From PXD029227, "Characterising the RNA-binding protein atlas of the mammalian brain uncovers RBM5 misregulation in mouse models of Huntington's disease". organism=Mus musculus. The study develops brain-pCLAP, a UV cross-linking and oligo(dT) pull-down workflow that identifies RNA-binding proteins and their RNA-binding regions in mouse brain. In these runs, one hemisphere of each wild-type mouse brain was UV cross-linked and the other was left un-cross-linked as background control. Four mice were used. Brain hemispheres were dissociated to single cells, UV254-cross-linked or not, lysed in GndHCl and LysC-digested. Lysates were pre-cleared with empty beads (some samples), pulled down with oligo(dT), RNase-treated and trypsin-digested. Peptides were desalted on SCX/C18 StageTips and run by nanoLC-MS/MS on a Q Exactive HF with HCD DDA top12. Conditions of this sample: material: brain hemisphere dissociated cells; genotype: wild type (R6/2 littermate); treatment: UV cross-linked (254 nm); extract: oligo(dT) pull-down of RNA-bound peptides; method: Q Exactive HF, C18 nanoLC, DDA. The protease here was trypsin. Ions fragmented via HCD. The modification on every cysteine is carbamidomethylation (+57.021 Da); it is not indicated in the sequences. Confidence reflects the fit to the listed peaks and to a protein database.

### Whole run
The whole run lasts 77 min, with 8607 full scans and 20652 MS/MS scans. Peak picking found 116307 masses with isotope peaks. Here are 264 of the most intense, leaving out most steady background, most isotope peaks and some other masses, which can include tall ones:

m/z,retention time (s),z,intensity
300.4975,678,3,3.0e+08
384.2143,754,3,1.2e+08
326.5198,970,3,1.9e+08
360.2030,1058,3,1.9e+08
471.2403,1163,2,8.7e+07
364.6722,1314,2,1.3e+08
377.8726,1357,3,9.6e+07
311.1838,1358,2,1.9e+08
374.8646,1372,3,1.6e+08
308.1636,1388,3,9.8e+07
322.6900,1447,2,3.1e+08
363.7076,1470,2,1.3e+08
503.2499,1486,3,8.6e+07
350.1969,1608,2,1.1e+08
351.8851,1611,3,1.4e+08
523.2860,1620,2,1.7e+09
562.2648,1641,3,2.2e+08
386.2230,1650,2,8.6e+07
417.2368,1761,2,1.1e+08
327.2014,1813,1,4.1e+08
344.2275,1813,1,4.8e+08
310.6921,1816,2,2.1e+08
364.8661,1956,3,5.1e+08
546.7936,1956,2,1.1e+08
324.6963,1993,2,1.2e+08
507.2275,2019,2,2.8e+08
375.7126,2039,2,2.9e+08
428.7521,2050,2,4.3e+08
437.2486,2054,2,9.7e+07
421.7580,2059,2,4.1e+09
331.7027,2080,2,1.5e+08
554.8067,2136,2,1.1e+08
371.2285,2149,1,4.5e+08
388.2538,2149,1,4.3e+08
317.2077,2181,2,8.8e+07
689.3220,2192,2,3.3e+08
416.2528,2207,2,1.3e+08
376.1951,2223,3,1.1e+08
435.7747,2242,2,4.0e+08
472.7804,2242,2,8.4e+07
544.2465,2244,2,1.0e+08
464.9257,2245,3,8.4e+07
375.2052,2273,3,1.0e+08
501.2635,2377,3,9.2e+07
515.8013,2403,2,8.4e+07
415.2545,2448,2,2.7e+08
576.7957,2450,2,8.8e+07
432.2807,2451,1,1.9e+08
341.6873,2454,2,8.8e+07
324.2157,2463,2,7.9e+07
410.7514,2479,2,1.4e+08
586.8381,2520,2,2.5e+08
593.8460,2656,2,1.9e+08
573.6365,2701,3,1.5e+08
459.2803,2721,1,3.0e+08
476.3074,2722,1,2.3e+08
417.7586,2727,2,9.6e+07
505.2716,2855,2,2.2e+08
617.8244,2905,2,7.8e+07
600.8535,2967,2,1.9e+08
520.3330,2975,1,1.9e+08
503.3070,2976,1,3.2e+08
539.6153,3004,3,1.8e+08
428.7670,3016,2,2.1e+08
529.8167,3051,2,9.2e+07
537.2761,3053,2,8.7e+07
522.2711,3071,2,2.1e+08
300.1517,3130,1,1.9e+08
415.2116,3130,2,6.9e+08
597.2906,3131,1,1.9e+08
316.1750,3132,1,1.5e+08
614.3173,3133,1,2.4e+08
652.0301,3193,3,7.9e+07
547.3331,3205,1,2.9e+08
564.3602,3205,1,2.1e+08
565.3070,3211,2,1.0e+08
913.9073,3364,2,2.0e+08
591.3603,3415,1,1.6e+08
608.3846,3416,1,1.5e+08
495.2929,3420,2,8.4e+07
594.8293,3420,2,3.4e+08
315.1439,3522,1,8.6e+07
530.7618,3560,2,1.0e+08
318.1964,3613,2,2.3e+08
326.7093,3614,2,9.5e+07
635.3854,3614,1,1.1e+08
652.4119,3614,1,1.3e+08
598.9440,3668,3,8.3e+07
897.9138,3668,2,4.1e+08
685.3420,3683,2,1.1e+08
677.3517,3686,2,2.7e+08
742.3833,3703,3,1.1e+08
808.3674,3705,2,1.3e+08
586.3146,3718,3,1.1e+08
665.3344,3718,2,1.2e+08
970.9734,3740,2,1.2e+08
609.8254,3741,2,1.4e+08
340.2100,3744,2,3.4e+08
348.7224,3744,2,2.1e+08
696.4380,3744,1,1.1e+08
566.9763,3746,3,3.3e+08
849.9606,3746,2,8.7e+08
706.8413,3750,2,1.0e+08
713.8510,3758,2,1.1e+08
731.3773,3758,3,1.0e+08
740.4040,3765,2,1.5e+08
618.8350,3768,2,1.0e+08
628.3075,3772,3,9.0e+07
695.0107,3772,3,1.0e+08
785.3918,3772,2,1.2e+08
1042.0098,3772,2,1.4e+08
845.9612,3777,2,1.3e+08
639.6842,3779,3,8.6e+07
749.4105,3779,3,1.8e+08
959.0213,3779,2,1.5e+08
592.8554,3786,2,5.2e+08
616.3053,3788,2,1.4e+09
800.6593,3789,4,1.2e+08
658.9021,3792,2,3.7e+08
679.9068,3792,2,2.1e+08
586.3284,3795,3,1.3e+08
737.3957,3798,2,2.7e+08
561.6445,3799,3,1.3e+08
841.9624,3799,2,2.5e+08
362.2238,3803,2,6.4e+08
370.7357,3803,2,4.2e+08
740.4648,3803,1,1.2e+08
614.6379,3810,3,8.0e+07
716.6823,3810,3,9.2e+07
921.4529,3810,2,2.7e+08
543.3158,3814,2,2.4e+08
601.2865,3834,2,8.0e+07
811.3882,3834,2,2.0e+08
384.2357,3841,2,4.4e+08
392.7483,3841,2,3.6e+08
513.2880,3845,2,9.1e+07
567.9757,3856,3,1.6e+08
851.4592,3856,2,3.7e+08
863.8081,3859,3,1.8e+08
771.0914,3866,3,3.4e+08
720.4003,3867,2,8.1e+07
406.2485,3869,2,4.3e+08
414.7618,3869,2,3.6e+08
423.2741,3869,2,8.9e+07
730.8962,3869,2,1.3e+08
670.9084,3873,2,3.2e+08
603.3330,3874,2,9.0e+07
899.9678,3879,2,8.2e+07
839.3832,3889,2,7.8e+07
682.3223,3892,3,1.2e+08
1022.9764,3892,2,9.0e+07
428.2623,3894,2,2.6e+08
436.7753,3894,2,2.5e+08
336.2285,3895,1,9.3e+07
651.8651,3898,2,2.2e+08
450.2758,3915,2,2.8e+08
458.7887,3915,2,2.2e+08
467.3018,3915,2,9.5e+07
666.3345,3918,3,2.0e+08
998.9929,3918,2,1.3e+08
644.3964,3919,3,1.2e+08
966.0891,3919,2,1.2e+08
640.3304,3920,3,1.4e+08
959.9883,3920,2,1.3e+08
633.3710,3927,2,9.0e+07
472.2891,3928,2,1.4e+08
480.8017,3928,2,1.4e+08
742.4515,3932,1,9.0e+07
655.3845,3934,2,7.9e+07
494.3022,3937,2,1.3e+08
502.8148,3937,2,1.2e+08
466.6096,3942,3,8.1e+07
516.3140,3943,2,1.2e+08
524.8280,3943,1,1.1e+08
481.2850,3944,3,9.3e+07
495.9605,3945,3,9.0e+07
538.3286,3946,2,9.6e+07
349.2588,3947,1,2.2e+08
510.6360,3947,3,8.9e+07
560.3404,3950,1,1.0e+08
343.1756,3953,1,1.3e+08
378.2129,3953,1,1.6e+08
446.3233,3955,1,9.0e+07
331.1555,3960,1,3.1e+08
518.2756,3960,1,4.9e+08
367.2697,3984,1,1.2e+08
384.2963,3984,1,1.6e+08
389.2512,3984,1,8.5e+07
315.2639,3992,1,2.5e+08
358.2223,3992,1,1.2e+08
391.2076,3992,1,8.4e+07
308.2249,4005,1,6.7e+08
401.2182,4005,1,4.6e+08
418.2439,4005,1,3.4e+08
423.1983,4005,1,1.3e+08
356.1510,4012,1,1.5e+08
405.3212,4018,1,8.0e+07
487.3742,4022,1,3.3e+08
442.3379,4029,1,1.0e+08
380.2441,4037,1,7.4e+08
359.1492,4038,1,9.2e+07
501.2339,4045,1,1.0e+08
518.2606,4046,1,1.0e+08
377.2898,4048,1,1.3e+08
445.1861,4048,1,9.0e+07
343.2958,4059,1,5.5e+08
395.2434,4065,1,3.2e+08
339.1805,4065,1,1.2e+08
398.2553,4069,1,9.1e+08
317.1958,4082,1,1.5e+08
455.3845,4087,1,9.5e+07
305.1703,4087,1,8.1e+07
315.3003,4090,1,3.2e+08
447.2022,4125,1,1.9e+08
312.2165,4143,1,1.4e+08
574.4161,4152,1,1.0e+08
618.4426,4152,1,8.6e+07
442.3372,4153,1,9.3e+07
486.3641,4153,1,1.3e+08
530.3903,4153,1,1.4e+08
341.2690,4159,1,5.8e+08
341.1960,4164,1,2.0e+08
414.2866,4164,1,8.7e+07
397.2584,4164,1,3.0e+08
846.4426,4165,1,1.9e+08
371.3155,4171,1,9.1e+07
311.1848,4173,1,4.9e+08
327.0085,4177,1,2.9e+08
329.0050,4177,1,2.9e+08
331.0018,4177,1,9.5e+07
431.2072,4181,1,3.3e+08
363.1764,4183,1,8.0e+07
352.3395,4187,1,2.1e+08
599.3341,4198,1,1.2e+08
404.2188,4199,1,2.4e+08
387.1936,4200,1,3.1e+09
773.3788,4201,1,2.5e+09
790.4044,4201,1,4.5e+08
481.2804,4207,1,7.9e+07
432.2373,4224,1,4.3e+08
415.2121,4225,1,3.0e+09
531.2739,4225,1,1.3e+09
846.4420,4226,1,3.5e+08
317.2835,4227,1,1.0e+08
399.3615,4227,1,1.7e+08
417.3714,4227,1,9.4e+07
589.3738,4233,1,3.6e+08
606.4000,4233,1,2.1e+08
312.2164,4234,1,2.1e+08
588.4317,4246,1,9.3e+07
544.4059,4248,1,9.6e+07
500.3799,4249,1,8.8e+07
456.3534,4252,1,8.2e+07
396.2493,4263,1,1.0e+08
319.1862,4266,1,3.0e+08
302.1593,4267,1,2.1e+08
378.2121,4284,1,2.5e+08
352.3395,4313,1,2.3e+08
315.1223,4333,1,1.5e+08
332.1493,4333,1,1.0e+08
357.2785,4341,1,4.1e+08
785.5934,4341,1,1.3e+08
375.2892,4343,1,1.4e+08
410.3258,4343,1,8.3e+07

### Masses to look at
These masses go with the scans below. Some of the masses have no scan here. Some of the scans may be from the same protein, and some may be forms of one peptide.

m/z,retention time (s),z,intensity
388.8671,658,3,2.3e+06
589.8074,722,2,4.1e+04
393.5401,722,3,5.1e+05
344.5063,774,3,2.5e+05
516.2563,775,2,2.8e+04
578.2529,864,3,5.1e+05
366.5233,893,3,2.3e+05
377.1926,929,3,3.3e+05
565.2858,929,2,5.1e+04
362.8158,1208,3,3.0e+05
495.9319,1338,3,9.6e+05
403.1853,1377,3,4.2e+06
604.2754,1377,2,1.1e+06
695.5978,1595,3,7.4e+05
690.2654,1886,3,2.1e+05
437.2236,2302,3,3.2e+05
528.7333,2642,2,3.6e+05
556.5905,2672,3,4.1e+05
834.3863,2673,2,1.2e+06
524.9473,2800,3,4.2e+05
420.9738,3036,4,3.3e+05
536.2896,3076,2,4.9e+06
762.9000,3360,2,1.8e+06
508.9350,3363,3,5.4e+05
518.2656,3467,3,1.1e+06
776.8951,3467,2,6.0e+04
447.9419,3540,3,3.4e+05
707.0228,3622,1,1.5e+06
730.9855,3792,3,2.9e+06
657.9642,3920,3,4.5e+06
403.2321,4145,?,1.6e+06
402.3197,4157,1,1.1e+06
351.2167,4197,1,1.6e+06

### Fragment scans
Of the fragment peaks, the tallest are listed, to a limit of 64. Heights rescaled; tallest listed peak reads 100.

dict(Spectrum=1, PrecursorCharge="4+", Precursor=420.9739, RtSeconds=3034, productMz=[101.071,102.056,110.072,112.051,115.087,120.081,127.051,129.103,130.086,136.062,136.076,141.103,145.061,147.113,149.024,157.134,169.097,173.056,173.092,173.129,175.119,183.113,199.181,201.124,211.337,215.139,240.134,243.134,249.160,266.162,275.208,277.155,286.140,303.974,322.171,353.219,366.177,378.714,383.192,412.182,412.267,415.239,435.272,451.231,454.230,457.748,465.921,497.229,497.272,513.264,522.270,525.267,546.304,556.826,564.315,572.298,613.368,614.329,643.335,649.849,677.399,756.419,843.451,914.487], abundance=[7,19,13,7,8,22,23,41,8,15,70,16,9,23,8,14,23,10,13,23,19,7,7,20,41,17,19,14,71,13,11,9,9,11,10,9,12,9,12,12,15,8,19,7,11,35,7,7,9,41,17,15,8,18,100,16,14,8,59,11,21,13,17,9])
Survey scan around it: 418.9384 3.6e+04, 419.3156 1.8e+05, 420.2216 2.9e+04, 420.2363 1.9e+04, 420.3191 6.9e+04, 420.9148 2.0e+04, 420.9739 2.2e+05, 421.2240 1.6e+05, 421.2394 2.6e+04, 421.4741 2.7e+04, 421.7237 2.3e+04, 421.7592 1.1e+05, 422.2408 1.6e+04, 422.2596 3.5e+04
Peaks accounted for:
* 643.335 = y5
* 513.264 = y9-H2O++
* 129.103 = y1-H2O
* 457.748 = y8++
* 147.113 = y1
* 102.056 = imm(E)
* 240.134 = int. PAA
* 843.451 = y7
* 522.270 = y9++
* 572.298 = y4
* 525.267 = b6
* 412.267 = y3
* 756.419 = y6
* 110.072 = imm(H)
* 383.192 = b4
* 649.849 = y12++
* 454.230 = b5
* 275.208 = y2
* 173.056 = b2
* 322.171 = y5++
* 914.487 = y8
* 353.219 = int. LPAA
* 145.061 = a2
* 378.714 = y6++
* 497.272 = a6
* 286.140 = b3
* 614.329 = y11++
* 130.086 = y1-NH3
* 465.921 = y13+++
* 497.229 = int. ACHK
Candidate peptides:
* GDLPAALEASIACHKK - 99%
Source protein: Leucine-rich PPR motif-containing protein, mitochondrial (Lrpprc, Q6PB66)

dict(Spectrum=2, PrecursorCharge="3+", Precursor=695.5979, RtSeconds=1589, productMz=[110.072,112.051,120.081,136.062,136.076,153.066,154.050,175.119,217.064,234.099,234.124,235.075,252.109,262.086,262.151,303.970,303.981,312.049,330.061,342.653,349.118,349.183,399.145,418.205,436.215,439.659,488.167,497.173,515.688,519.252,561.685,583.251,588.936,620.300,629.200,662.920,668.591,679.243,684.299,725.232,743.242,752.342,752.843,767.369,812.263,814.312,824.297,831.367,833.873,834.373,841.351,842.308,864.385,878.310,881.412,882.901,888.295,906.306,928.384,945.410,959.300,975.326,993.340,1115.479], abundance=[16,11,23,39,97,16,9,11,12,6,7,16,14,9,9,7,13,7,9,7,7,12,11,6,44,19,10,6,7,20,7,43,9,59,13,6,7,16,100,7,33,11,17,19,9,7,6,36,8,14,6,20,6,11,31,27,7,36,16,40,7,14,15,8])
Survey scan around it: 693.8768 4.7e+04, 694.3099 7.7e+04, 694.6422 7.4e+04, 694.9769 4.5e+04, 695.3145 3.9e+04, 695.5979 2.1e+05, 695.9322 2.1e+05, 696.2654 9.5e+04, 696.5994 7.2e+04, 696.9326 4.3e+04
Peaks accounted for:
* 136.076 = imm(Y)
* 436.215 = y4
* 906.306 = b9
* 743.242 = b8
* 120.081 = imm(F)
* 842.308 = b9-CH4SO
* 679.243 = b8-CH4SO
* 110.072 = imm(H)
* 993.340 = b10
* 252.109 = b3
* 975.326 = b10-H2O
* 629.200 = b6
* 349.183 = y3
* 399.145 = b4
* 878.310 = a9
* 175.119 = y1
* 488.167 = b10-H2O++
* 262.151 = y2
* 888.295 = b9-H2O
* 725.232 = b8-H2O
* 497.173 = b10++
* 418.205 = y4-H2O
* 234.099 = b3-H2O
Candidate peptides:
* GGHM[+15.9949]DDGGYSM[+31.9898]NFTMSSSR - 50%
* GGHM[+15.9949]DDGGYSMNFTM[+31.9898]SSSR - 35%
* another sequence or form - 15%
The doubt is over which residue is modified.
Source protein: RNA-binding motif protein, X chromosome (Rbmx, Q9WV02)

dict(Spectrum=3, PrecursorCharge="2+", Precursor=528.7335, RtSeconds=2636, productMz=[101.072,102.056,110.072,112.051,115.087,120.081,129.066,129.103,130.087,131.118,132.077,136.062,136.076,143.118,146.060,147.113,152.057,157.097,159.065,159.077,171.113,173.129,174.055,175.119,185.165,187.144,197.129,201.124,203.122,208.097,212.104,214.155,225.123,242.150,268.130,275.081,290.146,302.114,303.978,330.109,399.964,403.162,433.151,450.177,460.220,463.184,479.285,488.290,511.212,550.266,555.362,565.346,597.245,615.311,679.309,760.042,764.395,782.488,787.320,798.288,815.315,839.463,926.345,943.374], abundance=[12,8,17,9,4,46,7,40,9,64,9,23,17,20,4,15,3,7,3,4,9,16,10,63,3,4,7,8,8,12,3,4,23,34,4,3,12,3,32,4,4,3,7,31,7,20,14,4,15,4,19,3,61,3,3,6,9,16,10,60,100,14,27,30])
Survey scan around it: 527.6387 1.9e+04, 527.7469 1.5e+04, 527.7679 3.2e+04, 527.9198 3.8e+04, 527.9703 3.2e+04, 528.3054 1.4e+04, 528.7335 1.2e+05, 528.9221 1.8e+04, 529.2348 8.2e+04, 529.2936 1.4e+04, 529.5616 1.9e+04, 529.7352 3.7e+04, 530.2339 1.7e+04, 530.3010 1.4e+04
Peaks accounted for:
* 815.315 = y5
* 175.119 = y1
* 597.245 = y4
* 798.288 = y5-NH3
* 120.081 = imm(F)
* 242.150 = b2
* 450.177 = y3
* 943.374 = y6
* 926.345 = y6-NH3
* 225.123 = b2-NH3
* 463.184 = y6-H2O++
* 101.072 = imm(Q)
* 290.146 = y2
* 433.151 = y3-NH3
* 460.220 = b3
* 214.155 = a2
Candidate peptides:
* LQW[+31.9898]FCDR - 90%
Source protein: Leucine-rich PPR motif-containing protein, mitochondrial (Lrpprc, Q6PB66)

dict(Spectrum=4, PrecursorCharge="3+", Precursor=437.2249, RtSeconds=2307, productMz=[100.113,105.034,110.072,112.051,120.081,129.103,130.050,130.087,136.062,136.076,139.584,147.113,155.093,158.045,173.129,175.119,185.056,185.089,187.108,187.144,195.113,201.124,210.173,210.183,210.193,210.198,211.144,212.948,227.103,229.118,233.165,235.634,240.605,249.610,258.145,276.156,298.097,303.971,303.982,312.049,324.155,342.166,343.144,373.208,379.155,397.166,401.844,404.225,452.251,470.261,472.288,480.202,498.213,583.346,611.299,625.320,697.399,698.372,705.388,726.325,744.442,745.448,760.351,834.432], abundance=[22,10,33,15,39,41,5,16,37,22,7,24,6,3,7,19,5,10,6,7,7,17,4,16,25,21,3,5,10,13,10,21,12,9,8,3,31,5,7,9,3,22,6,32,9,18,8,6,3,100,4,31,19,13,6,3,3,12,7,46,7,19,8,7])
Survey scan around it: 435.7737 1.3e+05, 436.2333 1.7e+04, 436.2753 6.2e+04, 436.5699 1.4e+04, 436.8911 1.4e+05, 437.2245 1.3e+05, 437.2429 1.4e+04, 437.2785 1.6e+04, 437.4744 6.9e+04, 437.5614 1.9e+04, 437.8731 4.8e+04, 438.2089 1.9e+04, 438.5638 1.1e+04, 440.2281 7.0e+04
Peaks accounted for:
* 470.261 = y4
* 726.325 = b6
* 129.103 = y1-H2O
* 110.072 = imm(H)
* 373.208 = y3
* 480.202 = b4-H2O
* 298.097 = b2
* 147.113 = y1
* 235.634 = y4++
* 498.213 = b4
* 397.166 = b3
* 201.124 = int. VT
* 130.087 = y1-NH3
* 583.346 = y5
* 229.118 = int. LD
* 698.372 = y6
* 240.605 = b4-H2O++
* 227.103 = int. PE
* 379.155 = b3-H2O
* 249.610 = b4++
* 258.145 = y2-H2O
* 173.129 = int. VT-CO
* 195.113 = int. PP
* 611.299 = b5
* 187.108 = y3++
* 211.144 = int. LP
* 324.155 = int. PPE
* 276.156 = y2
* 452.251 = y4-H2O
Candidate peptides:
* HCVTLDLPPEK selected as M+1 - 99%
Source protein: Leucine-rich PPR motif-containing protein, mitochondrial (Lrpprc, Q6PB66)

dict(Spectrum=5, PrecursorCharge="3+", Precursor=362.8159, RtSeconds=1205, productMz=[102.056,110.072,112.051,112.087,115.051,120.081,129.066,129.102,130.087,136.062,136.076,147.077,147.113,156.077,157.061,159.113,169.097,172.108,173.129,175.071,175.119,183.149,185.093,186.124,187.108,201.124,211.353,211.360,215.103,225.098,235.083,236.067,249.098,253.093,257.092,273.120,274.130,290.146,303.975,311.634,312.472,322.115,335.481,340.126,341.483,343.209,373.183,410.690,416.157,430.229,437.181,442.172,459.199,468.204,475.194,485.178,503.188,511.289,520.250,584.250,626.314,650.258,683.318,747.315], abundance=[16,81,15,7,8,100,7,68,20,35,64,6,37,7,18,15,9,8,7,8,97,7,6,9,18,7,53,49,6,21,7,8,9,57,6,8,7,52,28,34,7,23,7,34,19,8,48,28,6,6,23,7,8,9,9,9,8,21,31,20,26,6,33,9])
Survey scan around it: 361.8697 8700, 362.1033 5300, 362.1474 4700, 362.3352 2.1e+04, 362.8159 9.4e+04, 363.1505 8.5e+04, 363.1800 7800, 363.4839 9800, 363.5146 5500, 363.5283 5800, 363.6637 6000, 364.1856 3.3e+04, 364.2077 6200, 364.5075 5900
Peaks accounted for:
* 120.081 = imm(F)
* 175.119 = y1
* 110.072 = imm(H)
* 136.076 = imm(Y)
* 290.146 = y2
* 373.183 = y3-CH4SO
* 340.126 = b3
* 683.318 = y5-CH4SO
* 520.250 = y4-CH4SO
* 437.181 = y3
* 322.115 = b3-H2O
* 584.250 = y4
* 341.483 = precursor-CH4SO+++
* 475.194 = a4
* 747.315 = y5
* 485.178 = b4-H2O
* 175.071 = a2
* 503.188 = b4
* 273.120 = y2-NH3
* 112.087 = imm(R-NH3)
* 650.258 = b5
* 416.157 = int. DHY
Candidate peptides:
* SDHYFM[+15.9949]DR - 99%
Source protein: Leucine-rich PPR motif-containing protein, mitochondrial (Lrpprc, Q6PB66)

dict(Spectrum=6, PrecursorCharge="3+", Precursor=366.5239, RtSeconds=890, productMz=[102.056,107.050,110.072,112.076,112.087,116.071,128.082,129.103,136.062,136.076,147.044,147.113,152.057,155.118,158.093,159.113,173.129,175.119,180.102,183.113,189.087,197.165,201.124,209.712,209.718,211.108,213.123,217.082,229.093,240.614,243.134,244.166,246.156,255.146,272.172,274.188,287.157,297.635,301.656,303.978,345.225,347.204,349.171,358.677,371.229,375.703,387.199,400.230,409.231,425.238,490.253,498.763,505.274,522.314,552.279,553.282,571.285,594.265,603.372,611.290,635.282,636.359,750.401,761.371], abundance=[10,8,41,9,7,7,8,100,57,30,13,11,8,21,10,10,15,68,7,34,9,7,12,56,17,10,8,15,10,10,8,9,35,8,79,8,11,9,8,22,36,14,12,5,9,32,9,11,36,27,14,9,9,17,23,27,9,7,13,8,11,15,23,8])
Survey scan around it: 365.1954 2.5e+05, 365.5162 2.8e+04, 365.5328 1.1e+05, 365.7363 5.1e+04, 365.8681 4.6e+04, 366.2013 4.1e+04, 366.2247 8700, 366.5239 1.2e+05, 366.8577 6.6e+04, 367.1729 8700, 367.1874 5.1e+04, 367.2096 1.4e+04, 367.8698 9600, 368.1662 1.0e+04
Peaks accounted for:
* 272.172 = y2
* 175.119 = y1
* 110.072 = imm(H)
* 409.231 = y3
* 375.703 = y6++
* 425.238 = y7++
* 750.401 = y6
* 522.314 = y4
* 636.359 = y5
* 158.093 = y1-NH3
* 255.146 = y2-NH3
* 112.087 = imm(R-NH3)
Candidate peptides:
* M[+15.9949]TVNNLHPR - 99%
Source protein: Polymerase delta-interacting protein 3 (Poldip3, Q8BG81)

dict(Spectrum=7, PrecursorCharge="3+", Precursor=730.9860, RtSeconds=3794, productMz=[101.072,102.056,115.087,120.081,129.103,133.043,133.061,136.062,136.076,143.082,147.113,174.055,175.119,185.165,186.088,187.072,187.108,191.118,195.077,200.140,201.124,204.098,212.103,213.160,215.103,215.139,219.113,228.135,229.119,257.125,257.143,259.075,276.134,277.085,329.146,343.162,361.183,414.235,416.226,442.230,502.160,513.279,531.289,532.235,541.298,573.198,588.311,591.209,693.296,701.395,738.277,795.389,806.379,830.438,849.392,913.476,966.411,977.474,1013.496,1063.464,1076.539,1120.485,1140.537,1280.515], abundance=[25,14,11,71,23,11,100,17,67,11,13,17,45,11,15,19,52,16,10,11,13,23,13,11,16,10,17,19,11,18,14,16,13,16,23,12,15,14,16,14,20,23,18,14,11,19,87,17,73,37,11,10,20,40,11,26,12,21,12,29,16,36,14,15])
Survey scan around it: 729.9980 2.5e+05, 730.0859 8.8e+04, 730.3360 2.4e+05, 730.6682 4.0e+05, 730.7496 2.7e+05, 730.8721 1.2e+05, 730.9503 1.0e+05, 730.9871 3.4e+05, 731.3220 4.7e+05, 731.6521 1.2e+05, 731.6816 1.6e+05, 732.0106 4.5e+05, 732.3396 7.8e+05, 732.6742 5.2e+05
Peaks accounted for:
* 588.311 = y6
* 120.081 = imm(F)
* 136.076 = imm(Y)
* 175.119 = y1
* 830.438 = y8
* 701.395 = y7
* 913.476 = y9-CH4SO
* 101.072 = imm(Q)
* 513.279 = y5-H2O
* 977.474 = y9
* 502.160 = b4-H2O
* 228.135 = int. LGG
* 573.198 = b5-H2O
* 531.289 = y5
* 591.209 = b5
* 1076.539 = y10-CH4SO
* 259.075 = b2-H2O
* 277.085 = b2
* 361.183 = y3
* 257.143 = y5-H2O++
* 102.056 = a1
* 1140.537 = y10
* 738.277 = b6
Candidate peptides:
* EM[+15.9949]QDAFQNAYM[+15.9949]ELGGLGER - 99%
Source protein: Sodium/potassium-transporting ATPase subunit alpha-2 (Atp1a2, Q6PIE5)

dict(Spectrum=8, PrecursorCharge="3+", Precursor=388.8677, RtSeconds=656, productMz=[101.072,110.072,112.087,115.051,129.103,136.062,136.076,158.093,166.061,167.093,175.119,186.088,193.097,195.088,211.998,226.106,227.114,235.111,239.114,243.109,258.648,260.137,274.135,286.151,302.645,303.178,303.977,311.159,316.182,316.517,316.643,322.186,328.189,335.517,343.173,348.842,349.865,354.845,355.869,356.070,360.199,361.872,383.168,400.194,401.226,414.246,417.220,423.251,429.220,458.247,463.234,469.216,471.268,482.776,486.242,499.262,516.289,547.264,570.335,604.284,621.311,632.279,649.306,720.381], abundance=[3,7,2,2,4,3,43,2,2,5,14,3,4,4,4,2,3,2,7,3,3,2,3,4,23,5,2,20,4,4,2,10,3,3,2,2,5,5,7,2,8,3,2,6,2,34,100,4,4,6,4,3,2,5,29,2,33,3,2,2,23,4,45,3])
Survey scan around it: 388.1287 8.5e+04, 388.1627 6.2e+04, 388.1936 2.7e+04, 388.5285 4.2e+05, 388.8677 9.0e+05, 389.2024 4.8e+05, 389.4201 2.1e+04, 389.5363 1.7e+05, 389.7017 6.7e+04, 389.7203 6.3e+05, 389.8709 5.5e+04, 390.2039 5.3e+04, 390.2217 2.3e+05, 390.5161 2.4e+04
Peaks accounted for:
* 417.220 = y4
* 649.306 = b6
* 136.076 = imm(Y)
* 516.289 = y5
* 486.242 = b5
* 621.311 = a6
* 175.119 = y1
* 360.199 = y3
* 400.194 = y4-NH3
* 458.247 = a5
* 303.178 = y2
* 429.220 = b4
* 632.279 = b6-NH3
* 286.151 = y2-NH3
* 469.216 = b5-NH3
* 258.648 = y5++
* 186.088 = int. GQ
* 101.072 = imm(Q)
* 227.114 = b2-NH3
* 243.109 = int. GQG
* 158.093 = y1-NH3
* 235.111 = b5-NH3++
* 112.087 = imm(R-NH3)
* 499.262 = y5-NH3
* 316.643 = b6-NH3++
* 115.051 = int. GG
* 401.226 = a4
* 343.173 = y3-NH3
Candidate peptides:
* SRGQGYVGGQR - 99%
Source protein: Heterogeneous nuclear ribonucleoprotein U-like protein 2 (Hnrnpul2, Q00PI9)

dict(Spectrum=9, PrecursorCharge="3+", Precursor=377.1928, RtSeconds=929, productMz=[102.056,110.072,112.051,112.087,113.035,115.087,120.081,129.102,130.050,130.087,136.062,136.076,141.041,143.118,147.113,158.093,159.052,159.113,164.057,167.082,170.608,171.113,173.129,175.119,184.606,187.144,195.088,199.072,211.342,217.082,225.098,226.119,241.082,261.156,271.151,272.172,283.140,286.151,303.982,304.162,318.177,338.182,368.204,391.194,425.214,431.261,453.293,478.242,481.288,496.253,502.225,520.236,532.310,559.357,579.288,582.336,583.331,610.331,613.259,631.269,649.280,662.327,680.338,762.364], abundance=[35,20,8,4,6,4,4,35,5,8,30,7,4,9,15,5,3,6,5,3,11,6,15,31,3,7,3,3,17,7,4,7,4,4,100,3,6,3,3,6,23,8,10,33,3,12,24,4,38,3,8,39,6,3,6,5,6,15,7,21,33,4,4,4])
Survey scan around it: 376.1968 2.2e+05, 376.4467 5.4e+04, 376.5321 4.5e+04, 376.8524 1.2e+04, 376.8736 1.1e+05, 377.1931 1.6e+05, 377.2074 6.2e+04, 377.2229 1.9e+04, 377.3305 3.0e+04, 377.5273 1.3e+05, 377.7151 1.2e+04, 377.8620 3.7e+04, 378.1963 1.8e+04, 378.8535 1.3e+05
Peaks accounted for:
* 271.151 = b3
* 520.236 = y4
* 481.288 = b5
* 102.056 = imm(E)
* 391.194 = y3
* 649.280 = y5
* 175.119 = y1
* 453.293 = a5
* 631.269 = y5-H2O
* 610.331 = b6
* 368.204 = b4
* 502.225 = y4-H2O
* 217.082 = int. ES
* 304.162 = y2
* 158.093 = y1-NH3
* 582.336 = a6
* 112.087 = imm(R-NH3)
* 762.364 = y6
* 184.606 = b4++
* 286.151 = y2-H2O
* 199.072 = int. ES-H2O
Candidate peptides:
* RGGPLEESER - 99%
Source protein: Coiled-coil domain-containing protein 9 (Ccdc9, Q8VC31)

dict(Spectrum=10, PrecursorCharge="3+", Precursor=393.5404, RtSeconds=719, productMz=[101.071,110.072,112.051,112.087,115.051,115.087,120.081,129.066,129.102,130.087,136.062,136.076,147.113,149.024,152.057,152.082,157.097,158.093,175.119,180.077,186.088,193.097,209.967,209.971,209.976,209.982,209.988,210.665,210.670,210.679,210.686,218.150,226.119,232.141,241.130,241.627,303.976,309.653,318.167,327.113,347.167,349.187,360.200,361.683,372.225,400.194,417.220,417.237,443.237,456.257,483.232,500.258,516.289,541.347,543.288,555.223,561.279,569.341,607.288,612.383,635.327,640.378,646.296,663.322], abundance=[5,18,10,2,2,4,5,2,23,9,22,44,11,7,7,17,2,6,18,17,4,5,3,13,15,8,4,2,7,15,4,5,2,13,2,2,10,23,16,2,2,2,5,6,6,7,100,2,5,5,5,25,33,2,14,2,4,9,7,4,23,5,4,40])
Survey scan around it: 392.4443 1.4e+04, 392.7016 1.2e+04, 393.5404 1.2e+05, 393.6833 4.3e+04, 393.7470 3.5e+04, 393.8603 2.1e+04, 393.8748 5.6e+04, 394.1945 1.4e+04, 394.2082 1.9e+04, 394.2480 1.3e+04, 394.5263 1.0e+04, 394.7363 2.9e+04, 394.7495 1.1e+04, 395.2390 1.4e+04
Against scan 8, this peptide measures about 14.02 Da heavier. Shared peaks include scan 8's y1, y3, y4 and y5. Moved by the same mass: that scan's b4 to 443.237, b5 to 500.258, b6 to 663.322.
Peaks accounted for:
* 417.220 = y4
* 136.076 = imm(Y)
* 663.322 = b6
* 516.289 = y5
* 500.258 = b5
* 635.327 = a6
* 129.102 = int. VG-CO
* 175.119 = y1
* 400.194 = y4-NH3
* 158.093 = b3++
* 443.237 = b4
* 360.200 = y3
* 101.071 = imm(Q)
* 483.232 = b5-NH3
* 186.088 = int. GQ
* 646.296 = b6-NH3
* 115.051 = int. GG
* 241.627 = b5-H2O++
* 241.130 = b2-NH3
* 112.087 = imm(R-NH3)
* 157.097 = int. VG
Candidate peptides:
* SR[+14.0157]GQGYVGGQR - 85%
* another sequence or form - 15%
Source protein: Heterogeneous nuclear ribonucleoprotein U-like protein 2 (Hnrnpul2, Q00PI9)

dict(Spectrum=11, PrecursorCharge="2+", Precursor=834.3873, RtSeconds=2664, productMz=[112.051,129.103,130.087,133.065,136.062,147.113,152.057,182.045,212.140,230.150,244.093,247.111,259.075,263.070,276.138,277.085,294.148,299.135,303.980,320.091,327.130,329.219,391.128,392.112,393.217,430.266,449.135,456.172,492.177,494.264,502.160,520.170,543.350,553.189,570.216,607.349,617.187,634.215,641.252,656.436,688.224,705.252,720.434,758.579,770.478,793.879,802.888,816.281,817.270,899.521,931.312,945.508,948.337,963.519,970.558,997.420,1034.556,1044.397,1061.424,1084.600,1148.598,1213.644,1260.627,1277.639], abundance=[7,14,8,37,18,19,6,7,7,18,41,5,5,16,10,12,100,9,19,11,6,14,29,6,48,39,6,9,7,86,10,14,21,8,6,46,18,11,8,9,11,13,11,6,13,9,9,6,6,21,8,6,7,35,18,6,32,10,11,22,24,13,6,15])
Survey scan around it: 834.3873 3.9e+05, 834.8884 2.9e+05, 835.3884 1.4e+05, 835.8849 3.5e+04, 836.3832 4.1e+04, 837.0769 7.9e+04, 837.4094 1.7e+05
Peaks accounted for:
* 294.148 = y2
* 494.264 = y4
* 393.217 = y3
* 607.349 = y5
* 244.093 = b3
* 430.266 = y4-CH4SO
* 963.519 = y8
* 1034.556 = y9
* 391.128 = b4
* 1148.598 = y10
* 1084.600 = y10-CH4SO
* 543.350 = y5-CH4SO
* 899.521 = y8-CH4SO
* 147.113 = y1
* 970.558 = y9-CH4SO
* 230.150 = y2-CH4SO
* 617.187 = b6-NH3
* 263.070 = int. DM[+15.9949]
* 1277.639 = y11
* 129.103 = y1-H2O
* 329.219 = y3-CH4SO
* 520.170 = b5
* 770.478 = y7-CH4SO
* 705.252 = b7
* 1213.644 = y11-CH4SO
* 277.085 = int. M[+15.9949]E
* 688.224 = b7-NH3
* 320.091 = int. GDM[+15.9949]
* 634.215 = b6
* 720.434 = y6
* 1061.424 = b10
* 502.160 = b5-H2O
* 276.138 = y2-H2O
* 1044.397 = b10-NH3
* 456.172 = b5-CH4SO
* 656.436 = y6-CH4SO
* 130.087 = y1-NH3
* 641.252 = b7-CH4SO
* 931.312 = b9-NH3
* 492.177 = a5
* 948.337 = b9
* 327.130 = b4-CH4SO
* 570.216 = b6-CH4SO
* 449.135 = int. GDM[+15.9949]E
* 392.112 = int. DM[+15.9949]E
* 997.420 = b10-CH4SO
* 945.508 = y8-H2O
* 817.270 = b8-NH3
* 816.281 = b8-H2O
* 247.111 = int. VM[+15.9949]
* 259.075 = int. M[+15.9949]E-H2O
Candidate peptides:
* AGDM[+15.9949]ENAENILTVM[+15.9949]K - 99%
Source protein: Leucine-rich PPR motif-containing protein, mitochondrial (Lrpprc, Q6PB66)

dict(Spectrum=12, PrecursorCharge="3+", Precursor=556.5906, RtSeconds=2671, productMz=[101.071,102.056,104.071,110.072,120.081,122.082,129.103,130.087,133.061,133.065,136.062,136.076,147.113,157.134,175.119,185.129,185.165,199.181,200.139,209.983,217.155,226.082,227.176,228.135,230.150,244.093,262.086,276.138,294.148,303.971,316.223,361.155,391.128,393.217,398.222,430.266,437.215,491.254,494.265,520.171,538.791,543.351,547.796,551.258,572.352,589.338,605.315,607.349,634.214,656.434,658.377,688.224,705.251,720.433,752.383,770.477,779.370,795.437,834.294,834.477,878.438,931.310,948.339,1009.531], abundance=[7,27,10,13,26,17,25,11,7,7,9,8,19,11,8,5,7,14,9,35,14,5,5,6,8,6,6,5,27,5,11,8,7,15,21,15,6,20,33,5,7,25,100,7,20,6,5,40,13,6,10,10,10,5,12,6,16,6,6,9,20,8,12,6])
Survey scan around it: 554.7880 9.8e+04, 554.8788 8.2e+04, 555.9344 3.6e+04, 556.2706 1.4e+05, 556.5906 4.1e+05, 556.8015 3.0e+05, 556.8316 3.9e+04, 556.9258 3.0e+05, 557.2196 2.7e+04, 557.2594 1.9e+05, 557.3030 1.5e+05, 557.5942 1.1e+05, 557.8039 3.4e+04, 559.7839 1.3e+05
Same neutral mass as scan 11, in a different charge state and at about the same time. The peaks in common include that scan's b7, b9, y1, y2, y3, y4, y5 and y6.
Peaks accounted for:
* 607.349 = y5
* 494.265 = y4
* 294.148 = y2
* 102.056 = imm(E)
* 543.351 = y5-CH4SO
* 129.103 = y1-H2O
* 147.113 = y1
* 430.266 = y4-CH4SO
* 393.217 = y3
* 634.214 = b6
* 948.339 = b9
* 130.087 = y1-NH3
* 705.251 = b7
* 688.224 = b7-NH3
* 834.477 = y7
* 931.310 = b9-NH3
* 230.150 = y2-CH4SO
* 101.071 = a2
* 391.128 = b4
* 656.434 = y6-CH4SO
* 770.477 = y7-CH4SO
* 834.294 = b8
* 244.093 = b3
* 589.338 = y5-H2O
* 720.433 = y6
* 226.082 = b3-H2O
* 520.171 = b5
* 276.138 = y2-H2O
Candidate peptides:
* AGDM[+15.9949]ENAENILTVM[+15.9949]K - 99%
Source protein: Leucine-rich PPR motif-containing protein, mitochondrial (Lrpprc, Q6PB66)

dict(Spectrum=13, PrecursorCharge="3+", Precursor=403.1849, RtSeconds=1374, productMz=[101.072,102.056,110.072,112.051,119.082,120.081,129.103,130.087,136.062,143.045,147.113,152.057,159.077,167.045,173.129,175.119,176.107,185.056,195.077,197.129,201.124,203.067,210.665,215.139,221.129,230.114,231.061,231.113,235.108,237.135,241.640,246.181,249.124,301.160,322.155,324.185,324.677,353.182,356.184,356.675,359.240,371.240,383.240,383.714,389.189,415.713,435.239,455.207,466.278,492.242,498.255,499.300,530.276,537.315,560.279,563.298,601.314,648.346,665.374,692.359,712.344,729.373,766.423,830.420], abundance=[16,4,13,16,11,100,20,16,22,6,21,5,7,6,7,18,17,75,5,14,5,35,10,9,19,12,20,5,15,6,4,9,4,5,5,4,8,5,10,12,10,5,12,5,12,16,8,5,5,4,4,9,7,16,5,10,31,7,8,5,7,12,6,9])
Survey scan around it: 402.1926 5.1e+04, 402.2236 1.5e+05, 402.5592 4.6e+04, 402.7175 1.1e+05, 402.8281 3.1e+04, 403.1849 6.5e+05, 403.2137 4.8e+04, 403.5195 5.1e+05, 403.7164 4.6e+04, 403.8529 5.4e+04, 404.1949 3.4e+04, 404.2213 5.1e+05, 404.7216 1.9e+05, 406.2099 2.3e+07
Peaks accounted for:
* 120.081 = imm(F)
* 203.067 = a2
* 601.314 = y5
* 147.113 = y1
* 231.061 = b2
* 129.103 = y1-H2O
* 101.072 = imm(Q)
* 130.087 = y1-NH3
* 415.713 = y7++
* 537.315 = y5-CH4SO
* 110.072 = imm(H)
* 729.373 = y6
* 356.675 = y6-NH3++
* 383.240 = y3
* 246.181 = y2
* 830.420 = y7
* 665.374 = y6-CH4SO
* 712.344 = y6-NH3
* 530.276 = y4
* 766.423 = y7-CH4SO
* 466.278 = y4-CH4SO
* 383.714 = y7-CH4SO++
* 301.160 = y5++
* 455.207 = int. AM[+15.9949]HV
Candidate peptides:
* DDFTQAM[+15.9949]HVK - 99%
Source protein: Leucine-rich PPR motif-containing protein, mitochondrial (Lrpprc, Q6PB66)

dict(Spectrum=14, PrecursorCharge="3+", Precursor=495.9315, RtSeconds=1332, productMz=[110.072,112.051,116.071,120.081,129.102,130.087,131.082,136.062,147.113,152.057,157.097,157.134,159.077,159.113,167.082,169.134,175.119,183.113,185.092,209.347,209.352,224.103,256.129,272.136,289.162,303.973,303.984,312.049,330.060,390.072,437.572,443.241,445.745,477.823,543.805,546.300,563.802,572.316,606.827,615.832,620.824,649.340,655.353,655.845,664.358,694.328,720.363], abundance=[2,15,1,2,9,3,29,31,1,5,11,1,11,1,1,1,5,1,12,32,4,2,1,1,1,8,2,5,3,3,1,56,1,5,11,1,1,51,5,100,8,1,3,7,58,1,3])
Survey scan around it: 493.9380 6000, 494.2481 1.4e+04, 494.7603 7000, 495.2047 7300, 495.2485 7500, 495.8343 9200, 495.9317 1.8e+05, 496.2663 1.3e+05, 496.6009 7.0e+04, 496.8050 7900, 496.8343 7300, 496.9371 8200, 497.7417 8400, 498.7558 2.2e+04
Peaks accounted for:
* 615.832 = y13++
* 664.358 = y14++
* 443.241 = y14+++
* 572.316 = y12++
* 131.082 = a2
* 185.092 = int. PS
* 157.097 = int. PS-CO
* 159.077 = b2
* 543.805 = y11++
* 655.845 = y14-NH3++
* 606.827 = y13-H2O++
* 175.119 = y1
* 720.363 = y8
* 655.353 = y14-H2O++
* 167.082 = int. PS-H2O
* 563.802 = y12-NH3++
* 289.162 = y3
* 445.745 = y9++
* 546.300 = y6
* 272.136 = y3-NH3
* 256.129 = b3
Candidate peptides:
* SAPSGPVR[+14.0157]SSSGLGGR - 90%
Source protein: RNA-binding motif protein, X chromosome (Rbmx, Q9WV02)

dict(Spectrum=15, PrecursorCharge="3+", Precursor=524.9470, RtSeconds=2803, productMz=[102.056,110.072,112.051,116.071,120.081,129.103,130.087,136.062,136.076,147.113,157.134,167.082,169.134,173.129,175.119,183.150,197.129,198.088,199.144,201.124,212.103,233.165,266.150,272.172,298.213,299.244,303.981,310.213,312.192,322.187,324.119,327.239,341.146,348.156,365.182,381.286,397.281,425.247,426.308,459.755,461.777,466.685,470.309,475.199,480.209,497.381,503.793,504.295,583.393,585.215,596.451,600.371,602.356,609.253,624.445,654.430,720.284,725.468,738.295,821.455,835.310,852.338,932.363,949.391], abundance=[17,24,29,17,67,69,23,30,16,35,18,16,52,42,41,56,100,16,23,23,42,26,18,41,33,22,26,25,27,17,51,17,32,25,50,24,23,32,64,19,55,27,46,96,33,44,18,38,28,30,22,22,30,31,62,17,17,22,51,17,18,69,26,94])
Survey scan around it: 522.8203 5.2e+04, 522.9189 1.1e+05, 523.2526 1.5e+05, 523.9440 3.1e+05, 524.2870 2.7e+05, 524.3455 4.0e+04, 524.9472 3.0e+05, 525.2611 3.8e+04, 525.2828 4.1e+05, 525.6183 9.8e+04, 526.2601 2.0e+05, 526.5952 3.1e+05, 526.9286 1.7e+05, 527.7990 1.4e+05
Peaks accounted for:
* 475.199 = y7++
* 949.391 = y7
* 852.338 = y6
* 129.103 = y1-H2O
* 426.308 = b4
* 624.445 = b6
* 738.295 = y5
* 365.182 = y2
* 147.113 = y1
* 480.209 = y3
* 298.213 = int. VVV
* 341.146 = int. PNE
* 609.253 = y4
* 585.215 = int. PNEED
* 466.685 = y7-NH3++
* 932.363 = y7-NH3
* 348.156 = y2-NH3
* 310.213 = b3-NH3
* 130.087 = y1-NH3
* 397.281 = int. VVVV
* 596.451 = a6
* 299.244 = a3
* 835.310 = y6-NH3
* 327.239 = b3
* 720.284 = y5-H2O
* 102.056 = imm(E)
Candidate peptides:
* KVVVVVPNEEDW[+31.9898]K - 90%
Source protein: Heterogeneous nuclear ribonucleoprotein U-like protein 2 (Hnrnpul2, Q00PI9)

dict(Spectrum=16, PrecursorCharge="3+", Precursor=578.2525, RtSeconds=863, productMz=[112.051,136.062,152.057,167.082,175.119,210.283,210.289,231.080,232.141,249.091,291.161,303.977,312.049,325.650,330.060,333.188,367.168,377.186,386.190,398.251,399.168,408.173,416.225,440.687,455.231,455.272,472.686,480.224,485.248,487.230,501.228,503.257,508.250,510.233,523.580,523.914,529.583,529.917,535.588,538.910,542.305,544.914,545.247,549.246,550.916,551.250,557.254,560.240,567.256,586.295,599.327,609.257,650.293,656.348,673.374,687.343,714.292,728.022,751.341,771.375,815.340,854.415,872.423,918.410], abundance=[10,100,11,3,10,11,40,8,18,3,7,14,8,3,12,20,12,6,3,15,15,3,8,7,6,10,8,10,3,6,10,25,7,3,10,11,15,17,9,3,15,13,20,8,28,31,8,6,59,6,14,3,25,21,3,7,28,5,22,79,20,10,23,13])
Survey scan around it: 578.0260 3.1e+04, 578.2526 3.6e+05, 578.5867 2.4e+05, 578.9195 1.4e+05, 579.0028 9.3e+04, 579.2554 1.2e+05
Peaks accounted for:
* 771.375 = b9
* 714.292 = y6
* 656.348 = b8
* 333.188 = y3
* 815.340 = y7
* 232.141 = y2
* 542.305 = b6
* 399.168 = y7-H2O++
* 398.251 = b4
* 599.327 = b7
* 918.410 = b10
* 175.119 = y1
* 455.272 = b5
* 854.415 = b10-CH4SO
* 501.228 = b11-H2O++
* 472.686 = y8-H2O++
* 291.161 = b7-H2O++
* 377.186 = b9-H2O++
* 510.233 = b11++
* 386.190 = b9++
* 408.173 = y7++
Candidate peptides:
* RAGLGSGGDM[+15.9949]TM[+31.9898]SMTGR - 55%
* RAGLGSGGDM[+15.9949]TMSM[+31.9898]TGR - 30%
The doubt is over which residue is modified.
Source protein: Coiled-coil domain-containing protein 9 (Ccdc9, Q8VC31)

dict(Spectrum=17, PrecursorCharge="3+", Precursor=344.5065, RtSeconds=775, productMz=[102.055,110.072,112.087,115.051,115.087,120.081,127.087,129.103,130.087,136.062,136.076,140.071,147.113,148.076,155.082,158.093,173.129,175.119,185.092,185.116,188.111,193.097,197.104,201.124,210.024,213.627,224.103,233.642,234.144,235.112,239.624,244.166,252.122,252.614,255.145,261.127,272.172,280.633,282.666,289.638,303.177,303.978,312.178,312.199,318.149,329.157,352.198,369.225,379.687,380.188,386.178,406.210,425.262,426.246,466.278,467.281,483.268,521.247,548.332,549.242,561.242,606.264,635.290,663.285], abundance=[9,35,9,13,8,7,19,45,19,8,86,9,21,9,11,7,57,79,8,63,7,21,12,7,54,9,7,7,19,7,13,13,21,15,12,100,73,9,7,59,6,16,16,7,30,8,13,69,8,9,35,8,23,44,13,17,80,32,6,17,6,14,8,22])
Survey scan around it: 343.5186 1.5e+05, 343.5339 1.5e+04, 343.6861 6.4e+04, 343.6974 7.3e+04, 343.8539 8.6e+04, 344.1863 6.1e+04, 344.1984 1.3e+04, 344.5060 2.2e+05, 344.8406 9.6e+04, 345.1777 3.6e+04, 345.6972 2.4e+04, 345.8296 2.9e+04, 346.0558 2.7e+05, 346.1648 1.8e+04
Peaks accounted for:
* 136.076 = imm(Y)
* 483.268 = y5
* 175.119 = y1
* 272.172 = y2
* 369.225 = y3
* 185.116 = y3++
* 426.246 = y4
* 386.178 = b4
* 521.247 = a5
* 663.285 = b7
* 127.087 = int. GP-CO
* 549.242 = b5
* 606.264 = b6
* 115.051 = int. GG
* 352.198 = y3-NH3
* 197.104 = b2-NH3
* 255.145 = y2-NH3
* 155.082 = int. GP
* 112.087 = imm(R-NH3)
* 213.627 = y4++
* 635.290 = a7
* 329.157 = b3
* 158.093 = y1-NH3
Candidate peptides:
* GRDGYGGPPR - 99%
Source protein: RNA-binding motif protein, X chromosome (Rbmx, Q9WV02)

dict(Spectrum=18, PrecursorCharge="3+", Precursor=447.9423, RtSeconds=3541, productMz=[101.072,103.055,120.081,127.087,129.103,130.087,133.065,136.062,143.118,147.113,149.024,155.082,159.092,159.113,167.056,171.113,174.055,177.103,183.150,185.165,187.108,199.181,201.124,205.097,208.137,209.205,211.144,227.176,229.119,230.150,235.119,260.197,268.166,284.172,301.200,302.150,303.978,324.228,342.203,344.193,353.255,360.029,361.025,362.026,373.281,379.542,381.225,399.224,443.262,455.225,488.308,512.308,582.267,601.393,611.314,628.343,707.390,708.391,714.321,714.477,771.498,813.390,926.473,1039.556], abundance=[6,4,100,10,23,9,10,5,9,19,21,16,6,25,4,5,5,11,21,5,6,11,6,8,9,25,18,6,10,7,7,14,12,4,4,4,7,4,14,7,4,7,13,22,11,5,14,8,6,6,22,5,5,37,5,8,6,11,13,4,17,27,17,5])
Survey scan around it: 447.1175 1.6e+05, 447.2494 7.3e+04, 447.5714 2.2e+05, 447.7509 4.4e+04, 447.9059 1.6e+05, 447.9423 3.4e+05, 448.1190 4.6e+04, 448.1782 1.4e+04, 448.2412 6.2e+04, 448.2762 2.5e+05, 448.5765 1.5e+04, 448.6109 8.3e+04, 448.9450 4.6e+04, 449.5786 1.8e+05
Peaks accounted for:
* 601.393 = y5
* 129.103 = y1-H2O
* 488.308 = y4
* 147.113 = y1
* 771.498 = y7
* 342.203 = int. IID
* 260.197 = y2
* 373.281 = y3
* 130.087 = y1-NH3
* 399.224 = int. GIID
* 628.343 = b6
* 344.193 = b3
* 230.150 = b2
* 101.072 = imm(Q)
* 443.262 = b4
* 611.314 = b6-NH3
* 714.477 = y6
* 301.200 = y5++
Candidate peptides:
* TKNVQGIIDILK - 99%
Source protein: Leucine-rich PPR motif-containing protein, mitochondrial (Lrpprc, Q6PB66)

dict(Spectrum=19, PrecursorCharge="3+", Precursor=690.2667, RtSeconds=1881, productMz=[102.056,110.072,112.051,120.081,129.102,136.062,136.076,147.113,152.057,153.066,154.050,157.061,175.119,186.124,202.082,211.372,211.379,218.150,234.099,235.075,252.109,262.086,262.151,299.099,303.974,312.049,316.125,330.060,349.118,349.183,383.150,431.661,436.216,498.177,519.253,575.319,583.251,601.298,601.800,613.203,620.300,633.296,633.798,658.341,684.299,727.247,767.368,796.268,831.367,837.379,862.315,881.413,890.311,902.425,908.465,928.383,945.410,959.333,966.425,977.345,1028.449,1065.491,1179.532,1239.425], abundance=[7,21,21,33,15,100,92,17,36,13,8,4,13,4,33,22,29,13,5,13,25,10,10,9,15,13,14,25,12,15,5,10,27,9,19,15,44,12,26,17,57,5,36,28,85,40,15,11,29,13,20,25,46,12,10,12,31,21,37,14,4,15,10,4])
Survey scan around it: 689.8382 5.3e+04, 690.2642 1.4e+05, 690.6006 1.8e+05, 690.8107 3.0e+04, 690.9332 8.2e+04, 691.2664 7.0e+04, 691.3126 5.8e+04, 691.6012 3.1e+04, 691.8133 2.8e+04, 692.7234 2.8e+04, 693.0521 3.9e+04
Peaks accounted for:
* 136.076 = imm(Y)
* 684.299 = y6
* 620.300 = y6-CH4SO
* 890.311 = b9
* 583.251 = y5
* 727.247 = b8
* 120.081 = imm(F)
* 945.410 = y8
* 831.367 = y7
* 436.216 = y4
* 252.109 = b3
* 881.413 = y8-CH4SO
* 959.333 = b10-H2O
* 110.072 = imm(H)
* 862.315 = a9
* 519.253 = y5-CH4SO
* 613.203 = b6
* 349.183 = y3
* 767.368 = y7-CH4SO
* 977.345 = b10
* 175.119 = y1
* 235.075 = int. SM[+15.9949]
* 928.383 = y8-NH3
* 349.118 = int. SM[+15.9949]N
* 262.151 = y2
* 262.086 = int. M[+15.9949]N
* 498.177 = b5
* 234.099 = b3-H2O
* 383.150 = b4
* 1028.449 = y9-CH4SO
Candidate peptides:
* GGHMDDGGYSM[+15.9949]NFTM[+15.9949]SSSR - 99%
Source protein: RNA-binding motif protein, X chromosome (Rbmx, Q9WV02)

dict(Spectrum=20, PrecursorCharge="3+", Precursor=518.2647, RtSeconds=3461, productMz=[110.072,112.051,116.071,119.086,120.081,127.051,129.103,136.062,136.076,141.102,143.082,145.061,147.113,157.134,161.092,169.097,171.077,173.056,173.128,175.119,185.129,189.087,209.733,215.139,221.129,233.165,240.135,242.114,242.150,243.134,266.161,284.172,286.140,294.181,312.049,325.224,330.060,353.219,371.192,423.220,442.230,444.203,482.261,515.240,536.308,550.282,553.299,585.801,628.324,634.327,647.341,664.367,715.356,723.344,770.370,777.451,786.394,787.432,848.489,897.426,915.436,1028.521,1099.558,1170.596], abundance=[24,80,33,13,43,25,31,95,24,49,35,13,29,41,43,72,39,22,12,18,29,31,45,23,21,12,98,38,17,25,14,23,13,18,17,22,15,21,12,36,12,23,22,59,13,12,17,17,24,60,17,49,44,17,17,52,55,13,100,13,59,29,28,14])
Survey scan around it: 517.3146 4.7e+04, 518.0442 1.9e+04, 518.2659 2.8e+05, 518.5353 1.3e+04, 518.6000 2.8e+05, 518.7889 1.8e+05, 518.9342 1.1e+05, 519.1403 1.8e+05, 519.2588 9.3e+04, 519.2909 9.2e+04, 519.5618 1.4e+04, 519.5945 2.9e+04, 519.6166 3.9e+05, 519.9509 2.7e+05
Against scan 1, this peptide measures about 128.09 Da lighter. The peaks in common include scan 1's b2, b3 and y1. Moved by the same mass: scan 1's y3 to 284.172 (y2 here), y4 to 444.203 (y3 here), y5 to 515.240 (y4 here), y6 to 628.324 (y5 here), y7 to 715.356 (y6 here).
Peaks accounted for:
* 240.135 = int. PAA
* 634.327 = y12++
* 915.436 = y8
* 515.240 = y4
* 786.394 = y7
* 715.356 = y6
* 423.220 = y12+++
* 129.103 = y1-H2O
* 147.113 = y1
* 1028.521 = y9
* 1099.558 = y10
* 110.072 = imm(H)
* 628.324 = y5
* 284.172 = y2
* 444.203 = y3
* 173.056 = b2
* 482.261 = int. PAALE
* 353.219 = int. LPAA
* 585.801 = y11++
* 553.299 = int. PAALEA
* 266.161 = y2-H2O
* 1170.596 = y11
* 286.140 = b3
* 897.426 = y8-H2O
* 145.061 = a2
* 550.282 = y10++
Candidate peptides:
* GDLPAALEASIACHK - 99%
Source protein: Leucine-rich PPR motif-containing protein, mitochondrial (Lrpprc, Q6PB66)

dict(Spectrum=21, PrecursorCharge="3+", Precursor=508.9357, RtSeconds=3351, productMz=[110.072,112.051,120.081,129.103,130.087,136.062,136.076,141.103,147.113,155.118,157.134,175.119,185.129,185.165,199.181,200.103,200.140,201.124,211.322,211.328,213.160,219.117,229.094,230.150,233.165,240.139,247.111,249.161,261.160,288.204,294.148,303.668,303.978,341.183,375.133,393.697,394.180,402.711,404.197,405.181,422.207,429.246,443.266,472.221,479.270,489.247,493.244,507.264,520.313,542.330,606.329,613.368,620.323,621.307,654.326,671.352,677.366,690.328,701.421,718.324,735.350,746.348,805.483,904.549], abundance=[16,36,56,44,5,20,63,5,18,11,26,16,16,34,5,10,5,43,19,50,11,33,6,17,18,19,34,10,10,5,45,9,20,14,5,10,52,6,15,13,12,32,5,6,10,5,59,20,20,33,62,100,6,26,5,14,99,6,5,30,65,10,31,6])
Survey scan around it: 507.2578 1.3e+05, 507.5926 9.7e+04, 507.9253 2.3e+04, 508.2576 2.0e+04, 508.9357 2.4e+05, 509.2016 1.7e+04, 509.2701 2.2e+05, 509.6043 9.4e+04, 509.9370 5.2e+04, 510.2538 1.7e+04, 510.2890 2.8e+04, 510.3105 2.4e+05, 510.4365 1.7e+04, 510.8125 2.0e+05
Peaks accounted for:
* 613.368 = y6-CH4SO
* 677.366 = y6
* 735.350 = b6
* 606.329 = y5
* 493.244 = y4
* 120.081 = imm(F)
* 394.180 = b3
* 294.148 = y2
* 129.103 = y1-H2O
* 247.111 = b2
* 542.330 = y5-CH4SO
* 219.117 = a2
* 429.246 = y4-CH4SO
* 718.324 = b6-NH3
* 621.307 = b5
* 157.134 = int. IA-CO
* 507.264 = b4
* 233.165 = int. FI-CO
* 147.113 = y1
* 230.150 = y2-CH4SO
* 185.129 = int. IA
* 404.197 = y3-H2O
* 671.352 = b6-CH4SO
* 405.181 = y3-NH3
* 422.207 = y3
* 479.270 = a4
* 200.103 = int. AQ
* 261.160 = int. FI
* 303.668 = y5++
* 229.094 = int. NN
* 130.087 = y1-NH3
* 489.247 = int. FINN
* 443.266 = b4-CH4SO
Candidate peptides:
* M[+15.9949]VFINNIALAQM[+15.9949]K - 99%
Source protein: Leucine-rich PPR motif-containing protein, mitochondrial (Lrpprc, Q6PB66)

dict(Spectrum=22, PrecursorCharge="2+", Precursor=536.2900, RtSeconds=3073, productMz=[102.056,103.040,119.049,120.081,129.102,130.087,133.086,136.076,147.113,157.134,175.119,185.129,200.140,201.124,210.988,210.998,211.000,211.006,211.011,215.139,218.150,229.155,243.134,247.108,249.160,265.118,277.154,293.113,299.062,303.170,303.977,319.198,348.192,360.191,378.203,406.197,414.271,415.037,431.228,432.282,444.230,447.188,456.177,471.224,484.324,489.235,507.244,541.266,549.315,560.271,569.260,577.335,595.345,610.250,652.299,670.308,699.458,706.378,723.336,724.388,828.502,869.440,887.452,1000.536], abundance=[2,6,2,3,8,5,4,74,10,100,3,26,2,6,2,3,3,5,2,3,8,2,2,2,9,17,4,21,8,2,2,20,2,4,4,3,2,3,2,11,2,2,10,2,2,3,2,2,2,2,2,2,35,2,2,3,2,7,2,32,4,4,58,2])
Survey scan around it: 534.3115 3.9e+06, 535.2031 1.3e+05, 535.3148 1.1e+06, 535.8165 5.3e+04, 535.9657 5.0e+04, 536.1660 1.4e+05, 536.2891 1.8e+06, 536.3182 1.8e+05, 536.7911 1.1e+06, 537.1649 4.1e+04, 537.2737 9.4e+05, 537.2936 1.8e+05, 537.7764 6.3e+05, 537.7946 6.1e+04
Peaks accounted for:
* 157.134 = a2
* 136.076 = imm(Y)
* 887.452 = y7
* 595.345 = y5
* 724.388 = y6
* 185.129 = b2
* 293.113 = int. YE
* 319.198 = y3
* 265.118 = int. YE-CO
* 432.282 = y4
* 456.177 = int. YEY
* 147.113 = y1
* 249.160 = int. LY-CO
* 218.150 = y2
* 129.102 = y1-H2O
* 706.378 = y6-H2O
* 201.124 = y2-NH3
* 130.087 = y1-NH3
* 277.154 = int. LY
* 360.191 = int. YLT-H2O
* 378.203 = int. YLT
* 869.440 = y7-H2O
* 215.139 = int. LT
* 406.197 = int. LYE
* 414.271 = y4-H2O
* 348.192 = b3
* 1000.536 = y8
* 200.140 = y2-H2O
* 507.244 = int. EYLT
* 444.230 = y7++
* 577.335 = y5-H2O
* 569.260 = int. LYEY
* 102.056 = imm(E)
Candidate peptides:
* ALYEYLTAK - 99%
Source protein: Leucine-rich PPR motif-containing protein, mitochondrial (Lrpprc, Q6PB66)

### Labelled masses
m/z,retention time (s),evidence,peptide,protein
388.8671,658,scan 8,SRGQGYVGGQR,Hnrnpul2
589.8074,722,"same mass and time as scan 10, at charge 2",SR[+14.0157]GQGYVGGQR,Hnrnpul2
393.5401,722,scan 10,SR[+14.0157]GQGYVGGQR,Hnrnpul2
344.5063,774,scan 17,GRDGYGGPPR,Rbmx
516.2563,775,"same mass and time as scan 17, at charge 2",GRDGYGGPPR,Rbmx
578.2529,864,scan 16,RAGLGSGGDM[+15.9949]TM[+31.9898]SMTGR (site uncertain),Ccdc9
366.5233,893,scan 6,M[+15.9949]TVNNLHPR,Poldip3
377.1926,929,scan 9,RGGPLEESER,Ccdc9
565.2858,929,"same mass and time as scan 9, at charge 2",RGGPLEESER,Ccdc9
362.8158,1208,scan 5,SDHYFM[+15.9949]DR,Lrpprc
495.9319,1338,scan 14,SAPSGPVR[+14.0157]SSSGLGGR,Rbmx
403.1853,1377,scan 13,DDFTQAM[+15.9949]HVK,Lrpprc
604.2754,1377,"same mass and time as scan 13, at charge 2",DDFTQAM[+15.9949]HVK,Lrpprc
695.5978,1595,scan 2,GGHM[+15.9949]DDGGYSM[+31.9898]NFTMSSSR (site uncertain),Rbmx
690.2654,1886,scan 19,GGHMDDGGYSM[+15.9949]NFTM[+15.9949]SSSR,Rbmx
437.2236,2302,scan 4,HCVTLDLPPEK selected as M+1,Lrpprc
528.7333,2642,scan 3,LQW[+31.9898]FCDR,Lrpprc
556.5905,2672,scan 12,AGDM[+15.9949]ENAENILTVM[+15.9949]K,Lrpprc
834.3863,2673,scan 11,AGDM[+15.9949]ENAENILTVM[+15.9949]K,Lrpprc
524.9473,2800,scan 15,KVVVVVPNEEDW[+31.9898]K,Hnrnpul2
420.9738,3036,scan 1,GDLPAALEASIACHKK,Lrpprc
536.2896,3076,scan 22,ALYEYLTAK,Lrpprc
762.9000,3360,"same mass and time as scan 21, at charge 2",M[+15.9949]VFINNIALAQM[+15.9949]K,Lrpprc
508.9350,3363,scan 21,M[+15.9949]VFINNIALAQM[+15.9949]K,Lrpprc
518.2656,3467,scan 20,GDLPAALEASIACHK,Lrpprc
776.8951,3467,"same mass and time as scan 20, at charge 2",GDLPAALEASIACHK,Lrpprc
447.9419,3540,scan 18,TKNVQGIIDILK,Lrpprc
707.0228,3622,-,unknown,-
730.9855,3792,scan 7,EM[+15.9949]QDAFQNAYM[+15.9949]ELGGLGER,Atp1a2
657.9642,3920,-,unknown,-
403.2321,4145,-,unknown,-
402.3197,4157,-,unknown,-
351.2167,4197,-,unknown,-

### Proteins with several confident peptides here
- Scans 1, 3, 4, 5, 11, 12, 13, 18, 20, 21 and 22: 10 peptides of Leucine-rich PPR motif-containing protein, mitochondrial (Lrpprc, Q6PB66). These scans cover residues 244-258, 295-302, 378-388, 451-462, 835-850, 922-928, 1080-1089, 1175-1187 and 1337-1345 of its 1392 residues.
- Scans 2, 14, 17 and 19: 3 peptides of RNA-binding motif protein, X chromosome (Rbmx, Q9WV02). These scans cover residues 126-144, 165-180 and 186-195 of its 391 residues.
- Scans 8, 10 and 15: 2 peptides of Heterogeneous nuclear ribonucleoprotein U-like protein 2 (Hnrnpul2, Q00PI9). These scans cover residues 556-568 and 653-663 of its 745 residues.
- Scans 9 and 16: 2 peptides of Coiled-coil domain-containing protein 9 (Ccdc9, Q8VC31). These scans cover residues 199-208 and 241-257 of its 543 residues.